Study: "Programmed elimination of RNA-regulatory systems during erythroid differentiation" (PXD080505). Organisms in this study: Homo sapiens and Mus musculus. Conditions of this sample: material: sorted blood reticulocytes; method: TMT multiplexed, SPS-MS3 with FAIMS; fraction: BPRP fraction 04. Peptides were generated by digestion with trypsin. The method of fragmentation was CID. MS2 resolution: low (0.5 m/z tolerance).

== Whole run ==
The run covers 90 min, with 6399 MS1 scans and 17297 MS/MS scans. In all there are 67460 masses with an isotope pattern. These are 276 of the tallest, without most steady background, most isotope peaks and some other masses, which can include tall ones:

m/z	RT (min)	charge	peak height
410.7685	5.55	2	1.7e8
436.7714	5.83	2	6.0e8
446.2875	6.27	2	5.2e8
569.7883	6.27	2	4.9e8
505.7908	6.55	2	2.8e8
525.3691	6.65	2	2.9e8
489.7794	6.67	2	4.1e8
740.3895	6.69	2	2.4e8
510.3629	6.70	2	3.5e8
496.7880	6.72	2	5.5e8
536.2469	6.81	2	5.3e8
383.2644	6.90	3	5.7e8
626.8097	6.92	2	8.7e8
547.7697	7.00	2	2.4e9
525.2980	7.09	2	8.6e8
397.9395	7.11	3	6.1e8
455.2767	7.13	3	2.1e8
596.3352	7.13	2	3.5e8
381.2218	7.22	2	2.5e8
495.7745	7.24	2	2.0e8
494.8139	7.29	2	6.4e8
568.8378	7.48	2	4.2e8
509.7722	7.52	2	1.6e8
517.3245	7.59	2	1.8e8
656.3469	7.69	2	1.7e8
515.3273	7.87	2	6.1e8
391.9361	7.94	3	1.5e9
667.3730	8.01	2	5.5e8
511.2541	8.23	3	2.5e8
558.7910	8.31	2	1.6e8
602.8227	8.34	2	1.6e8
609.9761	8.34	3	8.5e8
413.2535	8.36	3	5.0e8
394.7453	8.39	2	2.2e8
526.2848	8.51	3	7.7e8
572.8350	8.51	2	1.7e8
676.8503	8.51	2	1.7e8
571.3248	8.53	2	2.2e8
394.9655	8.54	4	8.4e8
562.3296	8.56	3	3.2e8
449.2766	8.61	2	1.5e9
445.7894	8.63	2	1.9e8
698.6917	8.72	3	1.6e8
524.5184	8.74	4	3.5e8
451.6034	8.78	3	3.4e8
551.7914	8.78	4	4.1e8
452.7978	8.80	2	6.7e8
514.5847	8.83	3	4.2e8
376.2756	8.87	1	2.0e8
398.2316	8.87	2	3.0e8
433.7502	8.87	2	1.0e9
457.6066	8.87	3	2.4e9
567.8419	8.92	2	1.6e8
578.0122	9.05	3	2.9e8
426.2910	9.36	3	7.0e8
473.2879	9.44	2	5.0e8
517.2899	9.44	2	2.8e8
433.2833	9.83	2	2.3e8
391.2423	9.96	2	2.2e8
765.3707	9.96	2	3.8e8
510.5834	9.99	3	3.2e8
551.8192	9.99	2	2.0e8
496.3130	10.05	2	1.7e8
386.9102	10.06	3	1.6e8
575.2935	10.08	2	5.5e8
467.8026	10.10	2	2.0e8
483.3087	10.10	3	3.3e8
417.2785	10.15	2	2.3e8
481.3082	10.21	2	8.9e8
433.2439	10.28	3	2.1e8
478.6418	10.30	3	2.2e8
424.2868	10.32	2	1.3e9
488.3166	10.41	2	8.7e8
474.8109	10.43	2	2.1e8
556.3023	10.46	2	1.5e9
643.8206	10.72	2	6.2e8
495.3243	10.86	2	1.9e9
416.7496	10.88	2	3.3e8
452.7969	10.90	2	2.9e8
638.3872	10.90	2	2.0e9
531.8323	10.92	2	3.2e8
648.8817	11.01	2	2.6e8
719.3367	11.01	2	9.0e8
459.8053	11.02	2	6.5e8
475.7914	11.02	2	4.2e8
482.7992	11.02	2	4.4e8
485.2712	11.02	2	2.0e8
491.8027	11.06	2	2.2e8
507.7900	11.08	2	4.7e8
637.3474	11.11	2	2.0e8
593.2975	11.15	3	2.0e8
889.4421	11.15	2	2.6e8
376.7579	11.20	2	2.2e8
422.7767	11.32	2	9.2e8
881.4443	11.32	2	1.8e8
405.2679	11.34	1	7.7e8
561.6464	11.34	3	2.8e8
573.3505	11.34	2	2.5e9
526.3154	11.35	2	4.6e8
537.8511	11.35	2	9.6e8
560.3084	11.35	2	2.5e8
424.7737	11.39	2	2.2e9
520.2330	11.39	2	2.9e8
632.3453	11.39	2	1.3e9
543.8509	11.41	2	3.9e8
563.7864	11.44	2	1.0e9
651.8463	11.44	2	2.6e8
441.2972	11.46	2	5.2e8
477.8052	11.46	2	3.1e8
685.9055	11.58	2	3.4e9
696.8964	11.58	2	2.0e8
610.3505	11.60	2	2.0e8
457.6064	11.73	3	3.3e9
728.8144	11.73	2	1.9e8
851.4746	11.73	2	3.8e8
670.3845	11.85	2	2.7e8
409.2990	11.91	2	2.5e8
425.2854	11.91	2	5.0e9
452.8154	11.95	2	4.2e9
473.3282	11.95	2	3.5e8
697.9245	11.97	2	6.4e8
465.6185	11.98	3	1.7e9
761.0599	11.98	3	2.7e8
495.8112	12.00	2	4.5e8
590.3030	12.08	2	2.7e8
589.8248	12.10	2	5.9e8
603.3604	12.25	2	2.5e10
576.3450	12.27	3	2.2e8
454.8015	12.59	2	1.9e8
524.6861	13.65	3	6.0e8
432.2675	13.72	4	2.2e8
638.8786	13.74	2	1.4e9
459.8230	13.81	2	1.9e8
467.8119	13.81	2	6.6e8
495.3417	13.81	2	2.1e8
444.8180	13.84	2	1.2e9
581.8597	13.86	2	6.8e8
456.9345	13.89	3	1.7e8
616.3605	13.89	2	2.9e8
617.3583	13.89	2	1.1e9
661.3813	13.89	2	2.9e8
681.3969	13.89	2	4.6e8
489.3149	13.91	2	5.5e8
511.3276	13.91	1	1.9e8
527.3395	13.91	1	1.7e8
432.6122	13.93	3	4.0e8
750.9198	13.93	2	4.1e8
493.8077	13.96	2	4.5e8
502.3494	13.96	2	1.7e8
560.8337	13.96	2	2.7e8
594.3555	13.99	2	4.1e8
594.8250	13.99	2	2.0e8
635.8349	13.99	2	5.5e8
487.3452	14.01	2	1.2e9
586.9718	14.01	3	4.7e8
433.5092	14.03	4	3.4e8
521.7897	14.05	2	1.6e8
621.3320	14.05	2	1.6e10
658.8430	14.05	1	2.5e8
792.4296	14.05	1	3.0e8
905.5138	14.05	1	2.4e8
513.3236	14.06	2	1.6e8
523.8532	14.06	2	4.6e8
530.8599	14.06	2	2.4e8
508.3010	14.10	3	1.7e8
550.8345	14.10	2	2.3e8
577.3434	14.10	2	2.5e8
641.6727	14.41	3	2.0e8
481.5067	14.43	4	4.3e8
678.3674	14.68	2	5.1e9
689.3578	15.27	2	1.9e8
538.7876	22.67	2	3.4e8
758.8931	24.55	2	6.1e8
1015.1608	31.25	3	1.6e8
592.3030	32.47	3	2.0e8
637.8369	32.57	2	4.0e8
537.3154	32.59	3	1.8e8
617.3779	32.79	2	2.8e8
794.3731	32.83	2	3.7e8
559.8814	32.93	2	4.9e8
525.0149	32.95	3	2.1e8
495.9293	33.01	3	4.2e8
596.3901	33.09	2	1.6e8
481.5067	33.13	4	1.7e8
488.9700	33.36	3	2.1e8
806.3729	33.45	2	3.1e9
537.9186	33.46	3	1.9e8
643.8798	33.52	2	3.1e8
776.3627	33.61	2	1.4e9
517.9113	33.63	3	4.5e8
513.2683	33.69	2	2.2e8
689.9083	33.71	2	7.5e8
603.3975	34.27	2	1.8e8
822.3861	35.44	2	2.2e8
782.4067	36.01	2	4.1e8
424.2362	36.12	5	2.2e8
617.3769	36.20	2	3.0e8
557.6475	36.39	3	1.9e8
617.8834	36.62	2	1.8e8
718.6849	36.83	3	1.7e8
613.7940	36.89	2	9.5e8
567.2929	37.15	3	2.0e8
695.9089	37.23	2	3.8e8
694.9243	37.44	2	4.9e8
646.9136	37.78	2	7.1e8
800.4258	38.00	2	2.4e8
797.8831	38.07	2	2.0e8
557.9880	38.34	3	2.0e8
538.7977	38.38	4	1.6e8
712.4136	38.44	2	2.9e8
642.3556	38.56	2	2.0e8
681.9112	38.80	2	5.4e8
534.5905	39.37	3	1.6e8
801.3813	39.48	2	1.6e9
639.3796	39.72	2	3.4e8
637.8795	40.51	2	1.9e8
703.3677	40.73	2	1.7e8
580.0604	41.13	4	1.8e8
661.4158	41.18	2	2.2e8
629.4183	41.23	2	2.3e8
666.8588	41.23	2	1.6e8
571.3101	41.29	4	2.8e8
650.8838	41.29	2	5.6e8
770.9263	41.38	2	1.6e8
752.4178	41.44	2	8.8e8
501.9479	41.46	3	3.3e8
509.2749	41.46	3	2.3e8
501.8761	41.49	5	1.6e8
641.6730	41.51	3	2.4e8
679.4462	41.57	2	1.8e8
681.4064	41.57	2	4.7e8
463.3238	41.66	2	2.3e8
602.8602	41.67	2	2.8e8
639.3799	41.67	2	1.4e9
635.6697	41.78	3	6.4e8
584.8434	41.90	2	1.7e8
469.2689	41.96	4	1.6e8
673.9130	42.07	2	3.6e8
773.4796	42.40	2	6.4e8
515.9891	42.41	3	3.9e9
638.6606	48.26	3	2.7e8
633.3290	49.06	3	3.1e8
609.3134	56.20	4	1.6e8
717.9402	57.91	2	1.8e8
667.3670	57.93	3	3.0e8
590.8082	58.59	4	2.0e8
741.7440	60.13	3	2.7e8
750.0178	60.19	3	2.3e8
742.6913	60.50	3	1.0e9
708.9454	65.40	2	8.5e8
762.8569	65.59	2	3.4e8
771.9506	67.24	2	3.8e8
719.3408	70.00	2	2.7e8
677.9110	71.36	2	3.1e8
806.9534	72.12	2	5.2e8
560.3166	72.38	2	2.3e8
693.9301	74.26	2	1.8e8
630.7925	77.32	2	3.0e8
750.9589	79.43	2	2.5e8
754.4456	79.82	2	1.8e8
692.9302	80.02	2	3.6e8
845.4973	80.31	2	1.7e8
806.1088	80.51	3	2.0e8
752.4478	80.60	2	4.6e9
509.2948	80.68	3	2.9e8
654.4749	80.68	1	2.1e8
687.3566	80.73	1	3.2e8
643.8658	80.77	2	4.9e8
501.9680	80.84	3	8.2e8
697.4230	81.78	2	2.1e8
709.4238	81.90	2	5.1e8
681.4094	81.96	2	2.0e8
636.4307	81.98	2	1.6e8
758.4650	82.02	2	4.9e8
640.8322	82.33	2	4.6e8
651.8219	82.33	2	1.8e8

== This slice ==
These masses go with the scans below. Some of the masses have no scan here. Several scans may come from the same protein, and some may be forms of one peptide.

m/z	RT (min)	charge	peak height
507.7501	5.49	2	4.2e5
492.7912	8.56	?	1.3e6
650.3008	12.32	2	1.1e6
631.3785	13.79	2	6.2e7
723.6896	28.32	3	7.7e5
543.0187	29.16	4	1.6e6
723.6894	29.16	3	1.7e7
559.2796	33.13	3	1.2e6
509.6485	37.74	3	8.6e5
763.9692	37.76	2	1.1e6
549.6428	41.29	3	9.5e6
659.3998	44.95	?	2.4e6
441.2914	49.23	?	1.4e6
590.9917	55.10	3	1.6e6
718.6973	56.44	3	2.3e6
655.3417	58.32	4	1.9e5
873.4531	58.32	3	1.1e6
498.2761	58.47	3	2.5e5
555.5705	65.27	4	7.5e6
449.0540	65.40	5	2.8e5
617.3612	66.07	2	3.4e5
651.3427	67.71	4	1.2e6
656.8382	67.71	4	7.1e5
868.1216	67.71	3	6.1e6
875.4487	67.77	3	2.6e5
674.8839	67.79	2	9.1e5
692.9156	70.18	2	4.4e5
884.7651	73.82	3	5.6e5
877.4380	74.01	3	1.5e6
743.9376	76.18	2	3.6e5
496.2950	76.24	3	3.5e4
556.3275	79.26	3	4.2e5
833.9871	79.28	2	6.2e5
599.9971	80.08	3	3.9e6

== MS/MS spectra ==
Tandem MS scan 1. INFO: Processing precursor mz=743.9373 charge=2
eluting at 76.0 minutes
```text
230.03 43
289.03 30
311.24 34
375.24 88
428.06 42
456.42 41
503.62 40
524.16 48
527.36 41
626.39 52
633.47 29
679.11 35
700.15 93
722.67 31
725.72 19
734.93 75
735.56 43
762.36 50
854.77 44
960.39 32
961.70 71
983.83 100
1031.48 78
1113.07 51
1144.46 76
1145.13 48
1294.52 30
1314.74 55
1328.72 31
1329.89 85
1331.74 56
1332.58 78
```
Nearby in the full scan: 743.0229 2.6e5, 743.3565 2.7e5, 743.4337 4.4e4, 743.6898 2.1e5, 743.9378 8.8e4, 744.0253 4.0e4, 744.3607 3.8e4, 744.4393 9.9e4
Identified fragments:
375.24	y3
633.47	y5
762.36	y6
960.39	y8
1031.48	y9
1144.46	y10
456.42	b2
527.36	b3
626.39	b4
725.72	b5
1294.52	b10-H2O
734.93	precursor-H2O++
Rank 1: (+229.16)-ILAVVEEESIR
Conf.: secure

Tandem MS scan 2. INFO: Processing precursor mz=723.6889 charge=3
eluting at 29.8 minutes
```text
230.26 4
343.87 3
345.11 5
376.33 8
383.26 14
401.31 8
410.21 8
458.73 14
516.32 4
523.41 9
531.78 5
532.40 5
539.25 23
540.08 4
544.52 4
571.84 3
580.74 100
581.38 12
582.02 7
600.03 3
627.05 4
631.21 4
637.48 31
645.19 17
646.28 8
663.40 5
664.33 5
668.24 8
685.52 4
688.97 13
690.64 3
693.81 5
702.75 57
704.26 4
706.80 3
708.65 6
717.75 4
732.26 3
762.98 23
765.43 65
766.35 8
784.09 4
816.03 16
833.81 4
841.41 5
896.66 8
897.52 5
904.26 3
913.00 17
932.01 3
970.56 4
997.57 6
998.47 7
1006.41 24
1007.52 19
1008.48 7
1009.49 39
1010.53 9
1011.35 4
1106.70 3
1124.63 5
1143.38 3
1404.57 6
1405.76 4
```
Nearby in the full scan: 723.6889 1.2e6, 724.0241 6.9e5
Identified fragments:
376.33	y1
539.25	y2
668.24	y3
765.43	y4
383.26	y4++
1009.49	y6
1124.63	y7
762.98	y10++
913.00	y13++
345.11	b1
645.19	b4
401.31	b5++
458.73	b6++
523.41	b7++
580.74	b8++
637.48	b9++
1404.57	b10
702.75	b10++
816.03	b12++
540.08	y2 isotope
646.28	b4 isotope
766.35	y4 isotope
1010.53	y6 isotope
1405.76	b10 isotope
Rank 1: (+229.16)-DGQDRDEDLMPEYK(+229.16)
Conf.: secure

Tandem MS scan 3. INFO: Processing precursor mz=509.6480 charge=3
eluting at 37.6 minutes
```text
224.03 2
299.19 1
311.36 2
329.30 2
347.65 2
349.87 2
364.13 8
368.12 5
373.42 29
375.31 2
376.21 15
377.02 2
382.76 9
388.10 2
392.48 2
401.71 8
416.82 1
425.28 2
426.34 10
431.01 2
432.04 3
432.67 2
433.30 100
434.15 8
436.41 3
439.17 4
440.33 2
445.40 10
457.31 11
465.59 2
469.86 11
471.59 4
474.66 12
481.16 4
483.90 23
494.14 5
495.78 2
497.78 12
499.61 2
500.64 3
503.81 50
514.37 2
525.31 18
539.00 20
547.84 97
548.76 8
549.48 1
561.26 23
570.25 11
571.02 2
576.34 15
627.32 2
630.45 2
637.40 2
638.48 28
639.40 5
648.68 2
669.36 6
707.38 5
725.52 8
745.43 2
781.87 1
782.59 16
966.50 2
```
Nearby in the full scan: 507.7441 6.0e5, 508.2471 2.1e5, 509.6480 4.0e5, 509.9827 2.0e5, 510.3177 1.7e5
Identified fragments:
376.21	y1
433.30	y2
561.26	y4
745.43	y6
373.42	y6++
401.71	y7++
445.40	y8++
426.34	b2
525.31	b3
638.48	b4
725.52	b5
782.59	b6
483.90	b8++
547.84	b10++
576.34	b11++
630.45	y5-H2O
382.76	b6-H2O++
539.00	b10-H2O++
503.81	precursor-H2O+++
377.02	y1 isotope
434.15	y2 isotope
639.40	b4 isotope
Rank 1: (+229.16)-PVVLSGPSGAGK(+229.16)
Conf.: secure

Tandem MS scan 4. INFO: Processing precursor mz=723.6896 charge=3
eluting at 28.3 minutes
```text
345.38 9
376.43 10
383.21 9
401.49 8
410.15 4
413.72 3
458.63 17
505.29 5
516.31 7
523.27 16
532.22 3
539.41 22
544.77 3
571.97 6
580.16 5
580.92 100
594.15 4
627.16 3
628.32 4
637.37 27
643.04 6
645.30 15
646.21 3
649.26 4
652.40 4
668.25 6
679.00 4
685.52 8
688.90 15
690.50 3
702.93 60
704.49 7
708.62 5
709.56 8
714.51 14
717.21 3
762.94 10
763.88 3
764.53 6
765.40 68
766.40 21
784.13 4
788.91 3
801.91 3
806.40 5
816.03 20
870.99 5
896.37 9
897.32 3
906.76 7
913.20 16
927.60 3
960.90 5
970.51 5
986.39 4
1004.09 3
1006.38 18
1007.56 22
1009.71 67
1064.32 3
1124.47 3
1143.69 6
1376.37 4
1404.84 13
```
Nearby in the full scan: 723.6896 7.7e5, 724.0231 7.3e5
The same precursor as scan 2, but 2 min earlier. Recurring here: that scan's b12++, y1, y2, y4, y4++, y6, y10++ and y13++.
Identified fragments:
376.43	y1
539.41	y2
765.40	y4
383.21	y4++
896.37	y5
1009.71	y6
762.94	y10++
913.20	y13++
345.38	b1
645.30	b4
401.49	b5++
458.63	b6++
523.27	b7++
580.92	b8++
637.37	b9++
1404.84	b10
702.93	b10++
816.03	b12++
646.21	b4 isotope
766.40	y4 isotope
897.32	y5 isotope
Rank 1: (+229.16)-DGQDRDEDLMPEYK(+229.16)
Conf.: secure

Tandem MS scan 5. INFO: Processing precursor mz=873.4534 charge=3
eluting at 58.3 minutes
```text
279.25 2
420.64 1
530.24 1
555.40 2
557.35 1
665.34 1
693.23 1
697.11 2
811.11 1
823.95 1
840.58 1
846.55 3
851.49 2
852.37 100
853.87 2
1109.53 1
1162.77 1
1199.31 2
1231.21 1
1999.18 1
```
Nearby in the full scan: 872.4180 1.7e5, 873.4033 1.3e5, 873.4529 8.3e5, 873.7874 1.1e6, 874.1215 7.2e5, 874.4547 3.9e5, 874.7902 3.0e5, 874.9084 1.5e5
Identified fragments:
557.35	y4
1109.53	y9
530.24	b3
693.23	b4
Rank 1: (+229.16)-GNEYM(+15.99)VLSSPSVPVLQDERPR
Conf.: probable

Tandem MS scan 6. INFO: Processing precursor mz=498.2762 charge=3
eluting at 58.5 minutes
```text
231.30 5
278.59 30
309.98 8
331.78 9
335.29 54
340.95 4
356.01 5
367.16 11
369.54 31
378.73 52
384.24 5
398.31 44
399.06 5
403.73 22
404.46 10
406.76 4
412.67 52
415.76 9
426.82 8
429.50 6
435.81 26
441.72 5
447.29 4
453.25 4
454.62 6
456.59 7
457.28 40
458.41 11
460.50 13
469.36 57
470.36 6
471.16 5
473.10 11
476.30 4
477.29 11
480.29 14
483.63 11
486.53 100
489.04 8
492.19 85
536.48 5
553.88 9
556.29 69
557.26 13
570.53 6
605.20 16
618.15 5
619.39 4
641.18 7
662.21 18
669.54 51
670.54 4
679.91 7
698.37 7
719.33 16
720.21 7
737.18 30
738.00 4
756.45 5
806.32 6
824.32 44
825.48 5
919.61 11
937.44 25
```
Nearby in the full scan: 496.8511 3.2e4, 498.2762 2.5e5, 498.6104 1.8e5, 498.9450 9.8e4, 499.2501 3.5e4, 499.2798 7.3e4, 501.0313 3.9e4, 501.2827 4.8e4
Identified fragments: no assignments
Rank 1: no reliable match

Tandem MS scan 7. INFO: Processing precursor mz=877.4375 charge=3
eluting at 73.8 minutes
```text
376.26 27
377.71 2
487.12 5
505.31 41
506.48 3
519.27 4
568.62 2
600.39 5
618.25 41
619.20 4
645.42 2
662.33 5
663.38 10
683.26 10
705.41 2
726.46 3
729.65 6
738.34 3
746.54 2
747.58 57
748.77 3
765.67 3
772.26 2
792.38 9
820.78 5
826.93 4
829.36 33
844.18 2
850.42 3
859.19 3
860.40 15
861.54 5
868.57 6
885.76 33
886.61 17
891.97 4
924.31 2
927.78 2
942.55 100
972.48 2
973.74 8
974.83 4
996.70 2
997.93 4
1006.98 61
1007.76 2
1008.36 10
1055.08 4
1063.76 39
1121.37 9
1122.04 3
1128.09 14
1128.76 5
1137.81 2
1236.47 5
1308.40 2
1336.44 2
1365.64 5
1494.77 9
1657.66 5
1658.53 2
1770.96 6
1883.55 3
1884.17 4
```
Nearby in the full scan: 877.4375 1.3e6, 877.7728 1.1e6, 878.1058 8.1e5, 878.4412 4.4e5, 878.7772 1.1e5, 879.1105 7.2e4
Identified fragments:
376.26	y1
505.31	y2
747.58	y4
860.40	y5
973.74	y6
1122.04	y17++
705.41	b5
792.38	b6
1008.36	b8
1121.37	b9
1236.47	b10
1365.64	b11
683.26	b11++
1494.77	b12
1657.66	b13
829.36	b13++
1770.96	b14
885.76	b14++
942.55	b15++
1063.76	b17++
1128.09	b18++
618.25	y3 or b4
1006.98	y15++ or b16++
506.48	y2 isotope
748.77	y4 isotope
861.54	y5 isotope
974.83	y6 isotope
1658.53	b13 isotope
Rank 1: (+229.16)-ASDDSSSELDEEYLIELEK(+229.16)
Conf.: secure

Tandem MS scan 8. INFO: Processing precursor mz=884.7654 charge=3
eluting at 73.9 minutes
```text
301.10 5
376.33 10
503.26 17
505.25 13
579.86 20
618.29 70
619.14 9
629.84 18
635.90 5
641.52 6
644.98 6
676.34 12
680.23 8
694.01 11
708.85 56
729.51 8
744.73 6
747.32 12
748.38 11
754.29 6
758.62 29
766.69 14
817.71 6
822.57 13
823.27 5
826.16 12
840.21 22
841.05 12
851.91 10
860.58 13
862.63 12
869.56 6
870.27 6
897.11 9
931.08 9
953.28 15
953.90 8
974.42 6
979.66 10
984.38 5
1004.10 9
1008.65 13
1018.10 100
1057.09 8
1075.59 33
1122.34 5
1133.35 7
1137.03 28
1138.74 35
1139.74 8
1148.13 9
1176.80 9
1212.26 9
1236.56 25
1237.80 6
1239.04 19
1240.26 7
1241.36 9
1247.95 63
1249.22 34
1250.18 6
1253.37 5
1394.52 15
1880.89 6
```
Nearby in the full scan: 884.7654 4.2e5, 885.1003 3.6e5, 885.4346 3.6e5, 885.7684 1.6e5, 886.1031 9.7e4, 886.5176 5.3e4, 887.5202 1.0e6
Against scan 7, this peptide measures about 21.98 Da heavier. Shared peaks include scan 7's b10, y1, y2, y4 and y5. Shifted by that mass, divided by the ion's charge: scan 7's b13++ to 840.21, b14++ to 897.11, b15++ to 953.28, b18++ to 1138.74, y17++ to 1133.35.
Identified fragments:
376.33	y1
505.25	y2
747.32	y4
860.58	y5
708.85	y9++
766.69	y10++
823.27	y11++
931.08	y13++
974.42	y14++
1075.59	y16++
1133.35	y17++
1176.80	y18++
301.10	b1
503.26	b3
1236.56	b10
840.21	b13++
897.11	b14++
953.28	b15++
1138.74	b18++
729.51	y4-H2O
618.29	y3 or b4
1018.10	b16++ or y15++
Rank 1: (+229.16)-ASDDSSSELDEEYLIELEK(+229.16) plus a sodium ion in place of a proton (+21.982 Da), site not determined
Conf.: probable

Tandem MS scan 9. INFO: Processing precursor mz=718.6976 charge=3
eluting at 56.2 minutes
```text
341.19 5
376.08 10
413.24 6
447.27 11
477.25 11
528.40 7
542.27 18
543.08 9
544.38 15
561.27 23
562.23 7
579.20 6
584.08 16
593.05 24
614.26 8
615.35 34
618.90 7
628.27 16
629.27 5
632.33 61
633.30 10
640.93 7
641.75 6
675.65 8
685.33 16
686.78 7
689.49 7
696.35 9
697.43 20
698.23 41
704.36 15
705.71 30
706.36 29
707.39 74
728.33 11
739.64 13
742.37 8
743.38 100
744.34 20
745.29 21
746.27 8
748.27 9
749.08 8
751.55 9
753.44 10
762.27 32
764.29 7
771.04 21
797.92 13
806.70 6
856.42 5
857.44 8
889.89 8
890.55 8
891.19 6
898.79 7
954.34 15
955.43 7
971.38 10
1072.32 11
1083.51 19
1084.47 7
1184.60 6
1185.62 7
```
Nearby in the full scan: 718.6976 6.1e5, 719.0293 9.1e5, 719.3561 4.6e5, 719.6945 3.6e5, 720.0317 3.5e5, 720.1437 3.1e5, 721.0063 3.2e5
Identified fragments:
376.08	y3
447.27	y4
561.27	y5
632.33	y6
745.29	y7
706.36	y13++
628.27	b3
743.38	b4
954.34	b6
1083.51	b7
584.08	b8++
640.93	b9++
705.71	b10++
762.27	b11++
889.89	b14++
614.26	y6-H2O
728.33	y7-NH3
856.42	y8-H2O
696.35	b10-H2O++
562.23	y5 isotope
629.27	b3 isotope
633.30	y6 isotope
744.34	b4 isotope
746.27	y7 isotope
955.43	b6 isotope
1084.47	b7 isotope
Rank 1: (+229.16)-VWLDPNET(-18.01)NEIANANSR
Conf.: favoured
Alternatives: (+229.16)-VWLDPNETNE(-18.01)IANANSR, outside chance
The peaks do not settle the modification site.

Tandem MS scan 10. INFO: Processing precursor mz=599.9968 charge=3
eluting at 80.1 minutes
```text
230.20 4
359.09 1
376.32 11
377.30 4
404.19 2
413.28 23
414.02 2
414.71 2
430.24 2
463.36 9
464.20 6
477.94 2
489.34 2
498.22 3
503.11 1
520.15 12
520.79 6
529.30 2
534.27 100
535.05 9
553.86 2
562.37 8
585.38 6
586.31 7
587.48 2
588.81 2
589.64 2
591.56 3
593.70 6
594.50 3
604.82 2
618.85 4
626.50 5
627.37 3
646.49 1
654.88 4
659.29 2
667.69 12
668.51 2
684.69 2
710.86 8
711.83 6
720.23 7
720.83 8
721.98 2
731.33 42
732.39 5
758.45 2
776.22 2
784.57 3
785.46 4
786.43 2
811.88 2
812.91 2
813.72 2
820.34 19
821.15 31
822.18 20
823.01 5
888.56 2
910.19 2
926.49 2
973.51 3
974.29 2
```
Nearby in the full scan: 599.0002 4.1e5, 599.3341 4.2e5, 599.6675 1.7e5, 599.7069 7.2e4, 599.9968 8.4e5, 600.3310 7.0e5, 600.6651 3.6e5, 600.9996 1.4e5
Identified fragments: no assignments
Rank 1: not identified

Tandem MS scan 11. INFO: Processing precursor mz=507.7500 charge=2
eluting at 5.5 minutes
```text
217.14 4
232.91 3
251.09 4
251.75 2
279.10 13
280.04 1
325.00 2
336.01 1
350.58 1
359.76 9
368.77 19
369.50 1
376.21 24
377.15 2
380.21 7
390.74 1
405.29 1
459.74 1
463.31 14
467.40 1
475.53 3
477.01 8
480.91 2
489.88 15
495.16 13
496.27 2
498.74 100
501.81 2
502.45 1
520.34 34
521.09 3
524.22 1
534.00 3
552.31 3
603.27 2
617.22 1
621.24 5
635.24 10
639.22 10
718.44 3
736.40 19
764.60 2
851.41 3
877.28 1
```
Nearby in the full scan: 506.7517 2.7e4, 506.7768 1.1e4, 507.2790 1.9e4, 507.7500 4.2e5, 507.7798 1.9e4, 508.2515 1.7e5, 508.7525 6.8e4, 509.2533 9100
Identified fragments:
376.21	y1
463.31	y2
520.34	y3
635.24	y4
736.40	y5
368.77	y5++
851.41	y6
279.10	b2
380.21	b3
495.16	b4
552.31	b5
639.22	b6
718.44	y5-H2O
359.76	y5-H2O++
621.24	b6-H2O
251.09	a2
498.74	precursor-H2O++
377.15	y1 isotope
496.27	b4 isotope
Rank 1: YDTDGSK(+229.16)
Conf.: secure

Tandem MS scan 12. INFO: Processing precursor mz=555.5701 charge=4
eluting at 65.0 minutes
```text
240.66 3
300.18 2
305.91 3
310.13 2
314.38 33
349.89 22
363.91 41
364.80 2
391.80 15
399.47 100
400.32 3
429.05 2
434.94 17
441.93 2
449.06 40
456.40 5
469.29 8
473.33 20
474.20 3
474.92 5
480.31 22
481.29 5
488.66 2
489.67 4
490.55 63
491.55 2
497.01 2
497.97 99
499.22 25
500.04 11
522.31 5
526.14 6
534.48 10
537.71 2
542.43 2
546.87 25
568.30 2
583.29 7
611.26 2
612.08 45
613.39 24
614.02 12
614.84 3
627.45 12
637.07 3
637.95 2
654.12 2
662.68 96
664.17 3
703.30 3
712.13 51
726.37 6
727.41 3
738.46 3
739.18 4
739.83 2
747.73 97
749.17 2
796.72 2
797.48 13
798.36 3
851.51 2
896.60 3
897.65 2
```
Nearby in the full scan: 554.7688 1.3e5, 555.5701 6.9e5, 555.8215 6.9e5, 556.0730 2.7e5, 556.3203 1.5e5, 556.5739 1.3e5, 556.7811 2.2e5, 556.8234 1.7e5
Identified fragments:
473.33	y2
391.80	y5++
497.97	y7++
612.08	y9++
662.68	y10++
712.13	y11++
747.73	y12++
480.31	b2
627.45	b3
314.38	b3++
726.37	b4
363.91	b4++
797.48	b5
399.47	b5++
896.60	b6
449.06	b6++
499.22	b7++
613.39	b9++
474.20	y2 isotope
481.29	b2 isotope
727.41	b4 isotope
798.36	b5 isotope
Rank 1: (+229.16)-LHFVAVTLDPDTAHPK(+229.16)
Conf.: secure

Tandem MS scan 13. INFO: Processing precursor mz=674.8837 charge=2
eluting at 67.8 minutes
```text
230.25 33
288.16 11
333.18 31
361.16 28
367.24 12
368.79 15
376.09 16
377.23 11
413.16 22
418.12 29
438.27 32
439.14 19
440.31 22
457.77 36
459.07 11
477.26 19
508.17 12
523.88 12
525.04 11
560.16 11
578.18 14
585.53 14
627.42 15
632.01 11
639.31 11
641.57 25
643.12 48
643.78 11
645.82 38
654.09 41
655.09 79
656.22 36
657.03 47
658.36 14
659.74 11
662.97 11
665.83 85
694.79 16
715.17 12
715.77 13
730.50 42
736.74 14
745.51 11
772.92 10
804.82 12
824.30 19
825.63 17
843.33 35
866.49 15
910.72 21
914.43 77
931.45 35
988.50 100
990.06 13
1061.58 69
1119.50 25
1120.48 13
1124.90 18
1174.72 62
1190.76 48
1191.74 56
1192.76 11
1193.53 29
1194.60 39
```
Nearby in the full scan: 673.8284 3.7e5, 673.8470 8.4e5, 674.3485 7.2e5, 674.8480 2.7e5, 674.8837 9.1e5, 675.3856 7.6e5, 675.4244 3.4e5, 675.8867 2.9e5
Identified fragments:
288.16	y2
931.45	y8
988.50	y9
361.16	b1
418.12	b2
643.12	b4
730.50	b5
843.33	b6
914.43	b7
1061.58	b8
1174.72	b9
333.18	a1
665.83	precursor-H2O++
Rank 1: (+229.16)-MGPQSLAFLR
Conf.: secure

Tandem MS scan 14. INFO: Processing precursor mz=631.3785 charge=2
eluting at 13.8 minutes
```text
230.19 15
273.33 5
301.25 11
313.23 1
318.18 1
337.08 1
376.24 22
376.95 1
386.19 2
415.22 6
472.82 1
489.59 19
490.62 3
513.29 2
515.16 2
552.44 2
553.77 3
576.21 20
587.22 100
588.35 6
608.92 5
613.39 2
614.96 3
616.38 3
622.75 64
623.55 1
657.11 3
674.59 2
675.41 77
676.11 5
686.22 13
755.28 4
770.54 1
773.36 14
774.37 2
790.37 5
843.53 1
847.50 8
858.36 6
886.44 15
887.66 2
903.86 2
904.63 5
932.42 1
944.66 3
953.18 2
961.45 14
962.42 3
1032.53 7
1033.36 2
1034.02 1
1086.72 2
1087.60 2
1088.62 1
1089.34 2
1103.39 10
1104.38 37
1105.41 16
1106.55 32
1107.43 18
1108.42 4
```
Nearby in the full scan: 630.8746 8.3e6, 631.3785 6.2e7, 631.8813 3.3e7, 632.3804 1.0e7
Identified fragments:
376.24	y1
576.21	y3
675.41	y4
790.37	y5
847.50	y6
961.45	y7
301.25	b1
415.22	b2
587.22	b4
686.22	b5
773.36	b6
886.44	b7
755.28	b6-H2O
858.36	a7
622.75	precursor-H2O++
588.35	b4 isotope
774.37	b6 isotope
962.42	y7 isotope
Rank 1: (+229.16)-ANGDVSLK(+229.16)
Conf.: secure

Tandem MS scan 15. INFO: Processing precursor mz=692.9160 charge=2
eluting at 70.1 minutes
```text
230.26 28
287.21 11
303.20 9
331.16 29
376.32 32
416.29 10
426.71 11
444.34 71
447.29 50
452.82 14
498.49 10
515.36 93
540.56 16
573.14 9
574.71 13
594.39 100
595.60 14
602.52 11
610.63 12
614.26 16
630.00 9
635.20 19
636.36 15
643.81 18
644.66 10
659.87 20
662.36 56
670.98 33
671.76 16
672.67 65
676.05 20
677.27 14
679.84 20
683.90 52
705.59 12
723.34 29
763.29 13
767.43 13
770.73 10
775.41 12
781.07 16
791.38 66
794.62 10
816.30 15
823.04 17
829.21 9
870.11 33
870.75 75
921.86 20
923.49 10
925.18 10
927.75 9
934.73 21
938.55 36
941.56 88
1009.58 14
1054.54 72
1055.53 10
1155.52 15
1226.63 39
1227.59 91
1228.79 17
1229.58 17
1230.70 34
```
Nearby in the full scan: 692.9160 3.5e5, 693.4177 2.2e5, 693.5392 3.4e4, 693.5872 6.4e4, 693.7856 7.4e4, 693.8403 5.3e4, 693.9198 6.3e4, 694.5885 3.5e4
Identified fragments:
376.32	y1
447.29	y2
594.39	y3
723.34	y4
941.56	y6
1054.54	y7
331.16	b1
444.34	b2
515.36	b3
662.36	b4
791.38	b5
938.55	b6
1009.58	b7
923.49	y6-H2O
303.20	a1
416.29	a2
683.90	precursor-H2O++
1055.53	y7 isotope
Rank 1: (+229.16)-TLAFEFAK(+229.16)
Conf.: secure

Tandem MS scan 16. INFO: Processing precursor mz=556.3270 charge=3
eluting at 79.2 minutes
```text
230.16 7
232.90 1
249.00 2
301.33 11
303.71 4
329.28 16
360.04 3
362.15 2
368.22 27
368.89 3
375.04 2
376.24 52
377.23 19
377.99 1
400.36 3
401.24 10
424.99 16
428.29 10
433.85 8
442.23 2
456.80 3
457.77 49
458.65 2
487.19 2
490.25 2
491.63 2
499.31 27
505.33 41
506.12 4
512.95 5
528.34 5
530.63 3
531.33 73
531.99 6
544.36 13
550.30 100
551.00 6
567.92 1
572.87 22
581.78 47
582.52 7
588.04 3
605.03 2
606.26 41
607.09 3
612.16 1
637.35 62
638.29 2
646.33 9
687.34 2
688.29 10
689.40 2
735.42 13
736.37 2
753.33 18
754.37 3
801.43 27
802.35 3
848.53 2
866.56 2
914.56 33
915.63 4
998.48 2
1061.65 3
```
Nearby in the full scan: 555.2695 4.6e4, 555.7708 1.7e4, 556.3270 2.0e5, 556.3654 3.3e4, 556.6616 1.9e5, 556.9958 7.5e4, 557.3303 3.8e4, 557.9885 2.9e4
Identified fragments:
376.24	y1
505.33	y2
606.26	y3
303.71	y3++
753.33	y4
866.56	y5
433.85	y5++
490.25	y6++
688.29	b4
801.43	b5
401.24	b5++
914.56	b6
457.77	b6++
1061.65	b7
531.33	b7++
581.78	b8++
735.42	y4-H2O
428.29	b2-H2O
572.87	b8-H2O++
637.35	b9-H2O++
550.30	precursor-H2O+++
607.09	y3 isotope
689.40	b4 isotope
736.37	y4-H2O isotope
754.37	y4 isotope
802.35	b5 isotope
915.63	b6 isotope
Rank 1: (+229.16)-ESELLLFTEK(+229.16)
Conf.: secure

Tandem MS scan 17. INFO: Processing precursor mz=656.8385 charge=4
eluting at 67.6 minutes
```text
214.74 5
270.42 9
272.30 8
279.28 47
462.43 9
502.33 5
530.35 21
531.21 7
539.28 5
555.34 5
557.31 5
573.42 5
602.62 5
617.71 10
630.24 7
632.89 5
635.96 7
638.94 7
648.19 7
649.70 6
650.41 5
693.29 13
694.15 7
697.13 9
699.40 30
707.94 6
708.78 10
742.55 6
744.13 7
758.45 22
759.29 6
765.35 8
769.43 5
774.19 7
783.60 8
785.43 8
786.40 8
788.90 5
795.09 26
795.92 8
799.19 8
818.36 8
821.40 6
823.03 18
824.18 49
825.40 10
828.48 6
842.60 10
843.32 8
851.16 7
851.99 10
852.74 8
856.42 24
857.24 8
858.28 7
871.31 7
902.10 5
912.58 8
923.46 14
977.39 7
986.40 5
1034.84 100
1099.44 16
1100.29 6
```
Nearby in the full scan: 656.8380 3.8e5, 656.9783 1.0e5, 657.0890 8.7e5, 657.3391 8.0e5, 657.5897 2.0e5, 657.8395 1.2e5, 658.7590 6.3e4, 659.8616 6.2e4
Compared with scan 5, the neutral mass is about 5.99 Da heavier. Shared peaks include scan 5's b3, b4 and y4.
Identified fragments:
272.30	y2
214.74	y3++
557.31	y4
279.28	y4++
707.94	y12++
795.09	y14++
530.35	b3
693.29	b4
824.18	b5
923.46	b6
462.43	b6++
902.10	b15++
1034.84	b17++
1099.44	b18++
539.28	y4-H2O
842.60	y15-H2O++
502.33	a3
531.21	b3 isotope
694.15	b4 isotope
Rank 1: (+229.16)-GNEYMVLSSPSVPVLQDERPR + a sodium ion in place of a proton (+21.982 Da) (site open)
Conf.: probable

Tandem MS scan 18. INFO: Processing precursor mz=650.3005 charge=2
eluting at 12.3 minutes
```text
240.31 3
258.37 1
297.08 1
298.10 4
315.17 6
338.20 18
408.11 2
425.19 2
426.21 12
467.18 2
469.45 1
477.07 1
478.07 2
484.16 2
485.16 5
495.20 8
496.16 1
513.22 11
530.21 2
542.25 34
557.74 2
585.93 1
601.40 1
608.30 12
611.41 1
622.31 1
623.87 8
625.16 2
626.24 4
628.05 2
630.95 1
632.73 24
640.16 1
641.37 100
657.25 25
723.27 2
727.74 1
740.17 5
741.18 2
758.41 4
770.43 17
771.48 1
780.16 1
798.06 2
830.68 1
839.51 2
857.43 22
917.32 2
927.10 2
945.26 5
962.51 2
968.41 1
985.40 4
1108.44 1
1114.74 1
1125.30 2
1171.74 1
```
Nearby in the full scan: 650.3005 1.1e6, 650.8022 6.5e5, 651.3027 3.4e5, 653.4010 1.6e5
Identified fragments:
338.20	y2
485.16	y3
542.25	y4
657.25	y5
770.43	y6
857.43	y7
985.40	y8
315.17	b3
758.41	b7
962.51	b9
298.10	b3-NH3
425.19	b4-H2O
426.21	b4-NH3
513.22	b5-NH3
625.16	b6-H2O
626.24	b6-NH3
740.17	b7-H2O
945.26	b9-NH3
641.37	precursor-H2O++
741.18	b7-H2O isotope
771.48	y6 isotope
Rank 1: QGEQSLDGFYR
Conf.: secure

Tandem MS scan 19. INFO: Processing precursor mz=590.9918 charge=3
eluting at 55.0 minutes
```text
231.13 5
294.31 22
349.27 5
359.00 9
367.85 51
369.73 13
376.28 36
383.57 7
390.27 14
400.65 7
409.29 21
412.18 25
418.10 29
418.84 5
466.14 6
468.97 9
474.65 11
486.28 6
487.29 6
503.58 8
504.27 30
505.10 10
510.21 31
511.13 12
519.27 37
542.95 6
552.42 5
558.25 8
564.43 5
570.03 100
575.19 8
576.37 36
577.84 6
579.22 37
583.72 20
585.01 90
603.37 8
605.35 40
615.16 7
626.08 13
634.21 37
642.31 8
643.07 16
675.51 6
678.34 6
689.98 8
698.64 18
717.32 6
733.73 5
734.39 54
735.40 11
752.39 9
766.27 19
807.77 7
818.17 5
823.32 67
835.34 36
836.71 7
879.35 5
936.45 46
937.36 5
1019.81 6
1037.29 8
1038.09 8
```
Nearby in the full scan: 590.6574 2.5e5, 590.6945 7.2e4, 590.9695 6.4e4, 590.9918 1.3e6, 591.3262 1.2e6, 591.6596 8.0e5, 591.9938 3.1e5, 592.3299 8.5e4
Identified fragments:
376.28	y1
504.27	y2
605.35	y3
752.39	y4
835.34	y5
418.10	y5++
474.65	y6++
642.31	y9++
603.37	b3
766.27	b4
823.32	b5
412.18	b5++
936.45	b6
468.97	b6++
510.21	b7++
583.72	b8++
634.21	b9++
698.64	b10++
486.28	y2-H2O
734.39	y4-H2O
409.29	y5-H2O++
505.10	y2 isotope
937.36	b6 isotope
Rank 1: (+229.16)-VC(+57.02)NYGLT(-18.01)FTQK(+229.16)
Conf.: favoured
Alternatives: (+229.16)-VC(+57.02)NYGLTFT(-18.01)QK(+229.16), outside chance
The peaks do not settle the modification site.

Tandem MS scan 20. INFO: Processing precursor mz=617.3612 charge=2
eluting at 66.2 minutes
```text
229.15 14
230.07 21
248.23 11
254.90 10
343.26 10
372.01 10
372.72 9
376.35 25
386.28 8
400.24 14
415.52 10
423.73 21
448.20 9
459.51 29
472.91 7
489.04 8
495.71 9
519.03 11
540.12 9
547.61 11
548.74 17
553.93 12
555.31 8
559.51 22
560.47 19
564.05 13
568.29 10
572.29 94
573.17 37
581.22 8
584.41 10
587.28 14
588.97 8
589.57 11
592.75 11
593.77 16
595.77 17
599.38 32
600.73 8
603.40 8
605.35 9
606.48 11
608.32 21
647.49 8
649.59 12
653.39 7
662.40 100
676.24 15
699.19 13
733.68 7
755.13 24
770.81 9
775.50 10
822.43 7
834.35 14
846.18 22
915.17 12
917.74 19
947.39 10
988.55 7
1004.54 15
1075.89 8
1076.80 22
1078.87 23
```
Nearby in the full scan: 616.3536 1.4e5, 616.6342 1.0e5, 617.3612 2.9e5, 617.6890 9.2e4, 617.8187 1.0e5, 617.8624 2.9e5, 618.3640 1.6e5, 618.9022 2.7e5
Identified fragments:
230.07	y5++
572.29	y6
834.35	y8
947.39	y9
400.24	b2
662.40	b4
775.50	b5
988.55	b8
229.15	y2-NH3
555.31	y6-NH3
608.32	precursor-H2O++
573.17	y6 isotope
Rank 1: (+229.16)-GIFDLAAAAR
Conf.: secure

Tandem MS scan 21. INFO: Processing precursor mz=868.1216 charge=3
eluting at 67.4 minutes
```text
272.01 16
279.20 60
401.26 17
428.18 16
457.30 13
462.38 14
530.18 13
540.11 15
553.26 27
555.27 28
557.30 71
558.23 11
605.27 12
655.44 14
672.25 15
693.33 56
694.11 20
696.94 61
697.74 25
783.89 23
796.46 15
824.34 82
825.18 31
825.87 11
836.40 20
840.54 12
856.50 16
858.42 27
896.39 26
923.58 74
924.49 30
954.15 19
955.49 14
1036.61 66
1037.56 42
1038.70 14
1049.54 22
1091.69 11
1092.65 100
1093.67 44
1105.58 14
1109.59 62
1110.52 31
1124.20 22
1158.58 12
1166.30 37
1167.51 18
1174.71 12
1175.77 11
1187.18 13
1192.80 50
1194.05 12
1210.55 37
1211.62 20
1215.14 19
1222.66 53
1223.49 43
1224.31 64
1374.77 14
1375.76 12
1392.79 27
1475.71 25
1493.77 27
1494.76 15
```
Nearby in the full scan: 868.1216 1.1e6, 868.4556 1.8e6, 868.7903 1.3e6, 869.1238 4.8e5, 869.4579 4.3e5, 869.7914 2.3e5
Compared with scan 5, this peptide measures about 16.00 Da lighter. The peaks in common include scan 5's b3, b4, y4 and y9.
Identified fragments:
428.18	y3
557.30	y4
279.20	y4++
672.25	y5
457.30	y7++
1109.59	y9
605.27	y10++
1392.79	y12
696.94	y12++
783.89	y14++
840.54	y15++
955.49	y17++
1158.58	y20++
401.26	b2
530.18	b3
693.33	b4
824.34	b5
923.58	b6
462.38	b6++
1036.61	b7
1210.55	b9
1493.77	b12
1166.30	b19++
1374.77	y12-H2O
1105.58	b8-H2O
1475.71	b12-H2O
836.40	b14-H2O++
1092.65	y19-H2O++ or y9-NH3
558.23	y4 isotope
825.18	b5 isotope
924.49	b6 isotope
1037.56	b7 isotope
1110.52	y9 isotope
1211.62	b9 isotope
1375.76	y12-H2O isotope
1494.76	b12 isotope
Rank 1: (+229.16)-GNEYMVLSSPSVPVLQDERPR
Conf.: secure

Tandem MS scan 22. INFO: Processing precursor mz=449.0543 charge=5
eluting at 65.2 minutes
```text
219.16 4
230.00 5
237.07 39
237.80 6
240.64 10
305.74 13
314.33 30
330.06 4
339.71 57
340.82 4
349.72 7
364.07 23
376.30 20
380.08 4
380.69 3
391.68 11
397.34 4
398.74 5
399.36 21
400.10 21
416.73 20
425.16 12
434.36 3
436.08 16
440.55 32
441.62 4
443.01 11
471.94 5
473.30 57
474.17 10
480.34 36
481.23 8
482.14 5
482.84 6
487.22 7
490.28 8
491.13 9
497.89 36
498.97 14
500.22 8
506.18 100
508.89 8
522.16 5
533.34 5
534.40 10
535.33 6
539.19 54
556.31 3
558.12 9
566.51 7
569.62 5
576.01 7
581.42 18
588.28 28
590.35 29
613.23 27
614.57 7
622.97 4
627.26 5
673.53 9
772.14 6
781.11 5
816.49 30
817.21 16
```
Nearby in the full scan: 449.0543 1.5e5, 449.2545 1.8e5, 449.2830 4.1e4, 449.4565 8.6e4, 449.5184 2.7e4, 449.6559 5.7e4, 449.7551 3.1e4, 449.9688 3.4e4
Identified fragments: no assignments
Rank 1: unassigned

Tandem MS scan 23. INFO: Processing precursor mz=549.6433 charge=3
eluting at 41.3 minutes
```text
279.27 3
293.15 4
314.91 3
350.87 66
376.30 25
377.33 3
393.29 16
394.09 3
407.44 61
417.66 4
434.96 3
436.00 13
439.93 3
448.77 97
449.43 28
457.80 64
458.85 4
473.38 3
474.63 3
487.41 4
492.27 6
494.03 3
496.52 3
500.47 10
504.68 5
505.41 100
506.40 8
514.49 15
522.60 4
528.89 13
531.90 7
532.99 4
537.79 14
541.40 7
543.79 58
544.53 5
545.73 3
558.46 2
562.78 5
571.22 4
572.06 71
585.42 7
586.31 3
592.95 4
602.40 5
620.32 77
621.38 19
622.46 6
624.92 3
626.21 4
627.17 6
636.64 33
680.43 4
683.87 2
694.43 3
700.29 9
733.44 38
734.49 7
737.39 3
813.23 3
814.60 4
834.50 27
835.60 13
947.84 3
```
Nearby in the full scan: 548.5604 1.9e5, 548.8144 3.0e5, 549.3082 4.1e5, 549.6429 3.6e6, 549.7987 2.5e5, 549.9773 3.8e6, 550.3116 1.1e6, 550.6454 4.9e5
Identified fragments:
376.30	y1
505.41	y2
620.32	y3
733.44	y4
834.50	y5
531.90	y7++
585.42	b3
700.29	b4
350.87	b4++
407.44	b5++
457.80	b6++
514.49	b7++
572.06	b8++
636.64	b9++
602.40	y3-H2O
448.77	b6-H2O++
543.79	precursor-H2O+++
377.33	y1 isotope
506.40	y2 isotope
586.31	b3 isotope
621.38	y3 isotope
734.49	y4 isotope
835.60	y5 isotope
Rank 1: (+229.16)-AFHDLTLDEK(+229.16)
Conf.: secure

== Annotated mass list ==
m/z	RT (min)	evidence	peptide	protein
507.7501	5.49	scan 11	YDTDGSK(+229.16)	Actr3
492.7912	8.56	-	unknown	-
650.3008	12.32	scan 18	QGEQSLDGFYR	Fbxo9
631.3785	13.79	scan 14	(+229.16)-ANGDVSLK(+229.16)	Ermap
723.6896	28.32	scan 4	(+229.16)-DGQDRDEDLMPEYK(+229.16)	Ermap
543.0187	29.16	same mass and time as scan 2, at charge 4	(+229.16)-DGQDRDEDLMPEYK(+229.16)	Ermap
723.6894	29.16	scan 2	(+229.16)-DGQDRDEDLMPEYK(+229.16)	Ermap
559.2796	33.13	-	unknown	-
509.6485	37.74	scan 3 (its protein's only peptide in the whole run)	(+229.16)-PVVLSGPSGAGK(+229.16)	Guk1 (rests on one peptide)
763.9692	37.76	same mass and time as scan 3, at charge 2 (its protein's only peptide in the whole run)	(+229.16)-PVVLSGPSGAGK(+229.16)	Guk1 (rests on one peptide)
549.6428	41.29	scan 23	(+229.16)-AFHDLTLDEK(+229.16)	Herc6
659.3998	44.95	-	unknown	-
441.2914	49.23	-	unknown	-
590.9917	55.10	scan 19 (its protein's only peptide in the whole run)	(+229.16)-VC(+57.02)NYGLT(-18.01)FTQK(+229.16) (uncertain)	Vdac3, if the peptide is right (rests on one peptide)
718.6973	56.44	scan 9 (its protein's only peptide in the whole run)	(+229.16)-VWLDPNET(-18.01)NEIANANSR (site uncertain)	Rpl19 (rests on one peptide)
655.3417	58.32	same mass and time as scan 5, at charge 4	(+229.16)-GNEYM(+15.99)VLSSPSVPVLQDERPR	Trim58
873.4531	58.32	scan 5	(+229.16)-GNEYM(+15.99)VLSSPSVPVLQDERPR	Trim58
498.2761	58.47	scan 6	unknown	-
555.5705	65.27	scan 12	(+229.16)-LHFVAVTLDPDTAHPK(+229.16)	Ermap
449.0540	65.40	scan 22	unknown	-
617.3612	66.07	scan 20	(+229.16)-GIFDLAAAAR	Trim58
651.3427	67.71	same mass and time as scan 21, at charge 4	(+229.16)-GNEYMVLSSPSVPVLQDERPR	Trim58
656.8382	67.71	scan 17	(+229.16)-GNEYMVLSSPSVPVLQDERPR with a sodium ion in place of a proton (+21.982 Da) (unlocalised)	Trim58
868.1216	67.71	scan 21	(+229.16)-GNEYMVLSSPSVPVLQDERPR	Trim58
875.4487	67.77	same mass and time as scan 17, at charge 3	(+229.16)-GNEYMVLSSPSVPVLQDERPR, carrying a sodium ion in place of a proton (+21.982 Da) at an undetermined site	Trim58
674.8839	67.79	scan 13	(+229.16)-MGPQSLAFLR	Herc6
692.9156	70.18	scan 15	(+229.16)-TLAFEFAK(+229.16)	Herc6
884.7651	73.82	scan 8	(+229.16)-ASDDSSSELDEEYLIELEK(+229.16), carrying a sodium ion in place of a proton (+21.982 Da) at an undetermined site	Ttc1
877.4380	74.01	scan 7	(+229.16)-ASDDSSSELDEEYLIELEK(+229.16)	Ttc1
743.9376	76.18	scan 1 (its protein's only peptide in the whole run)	(+229.16)-ILAVVEEESIR	Hdac10 (rests on one peptide)
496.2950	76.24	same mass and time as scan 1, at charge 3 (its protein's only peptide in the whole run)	(+229.16)-ILAVVEEESIR	Hdac10 (rests on one peptide)
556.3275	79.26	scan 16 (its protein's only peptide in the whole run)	(+229.16)-ESELLLFTEK(+229.16)	Ccdc186 (rests on one peptide)
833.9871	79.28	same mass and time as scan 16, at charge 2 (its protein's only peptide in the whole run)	(+229.16)-ESELLLFTEK(+229.16)	Ccdc186 (rests on one peptide)
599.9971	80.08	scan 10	unknown	-

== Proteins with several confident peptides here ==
- Scans 2, 4, 12 and 14: 3 peptides of Erythroid membrane-associated protein (Ermap, Q9JLN5). These scans cover residues 79-92, 326-341 and 523-530 of its 566 residues.
- Scans 5, 17, 20 and 21: 2 peptides of E3 ubiquitin-protein ligase TRIM58 (Trim58, Q5NCC9). These scans cover residues 388-408 and 472-481 of its 485 residues.
- Scans 13, 15 and 23: 3 peptides of E3 ISG15--protein ligase Herc6 (Herc6, F2Z461). These scans cover residues 499-506, 511-520 and 919-928 of its 1003 residues.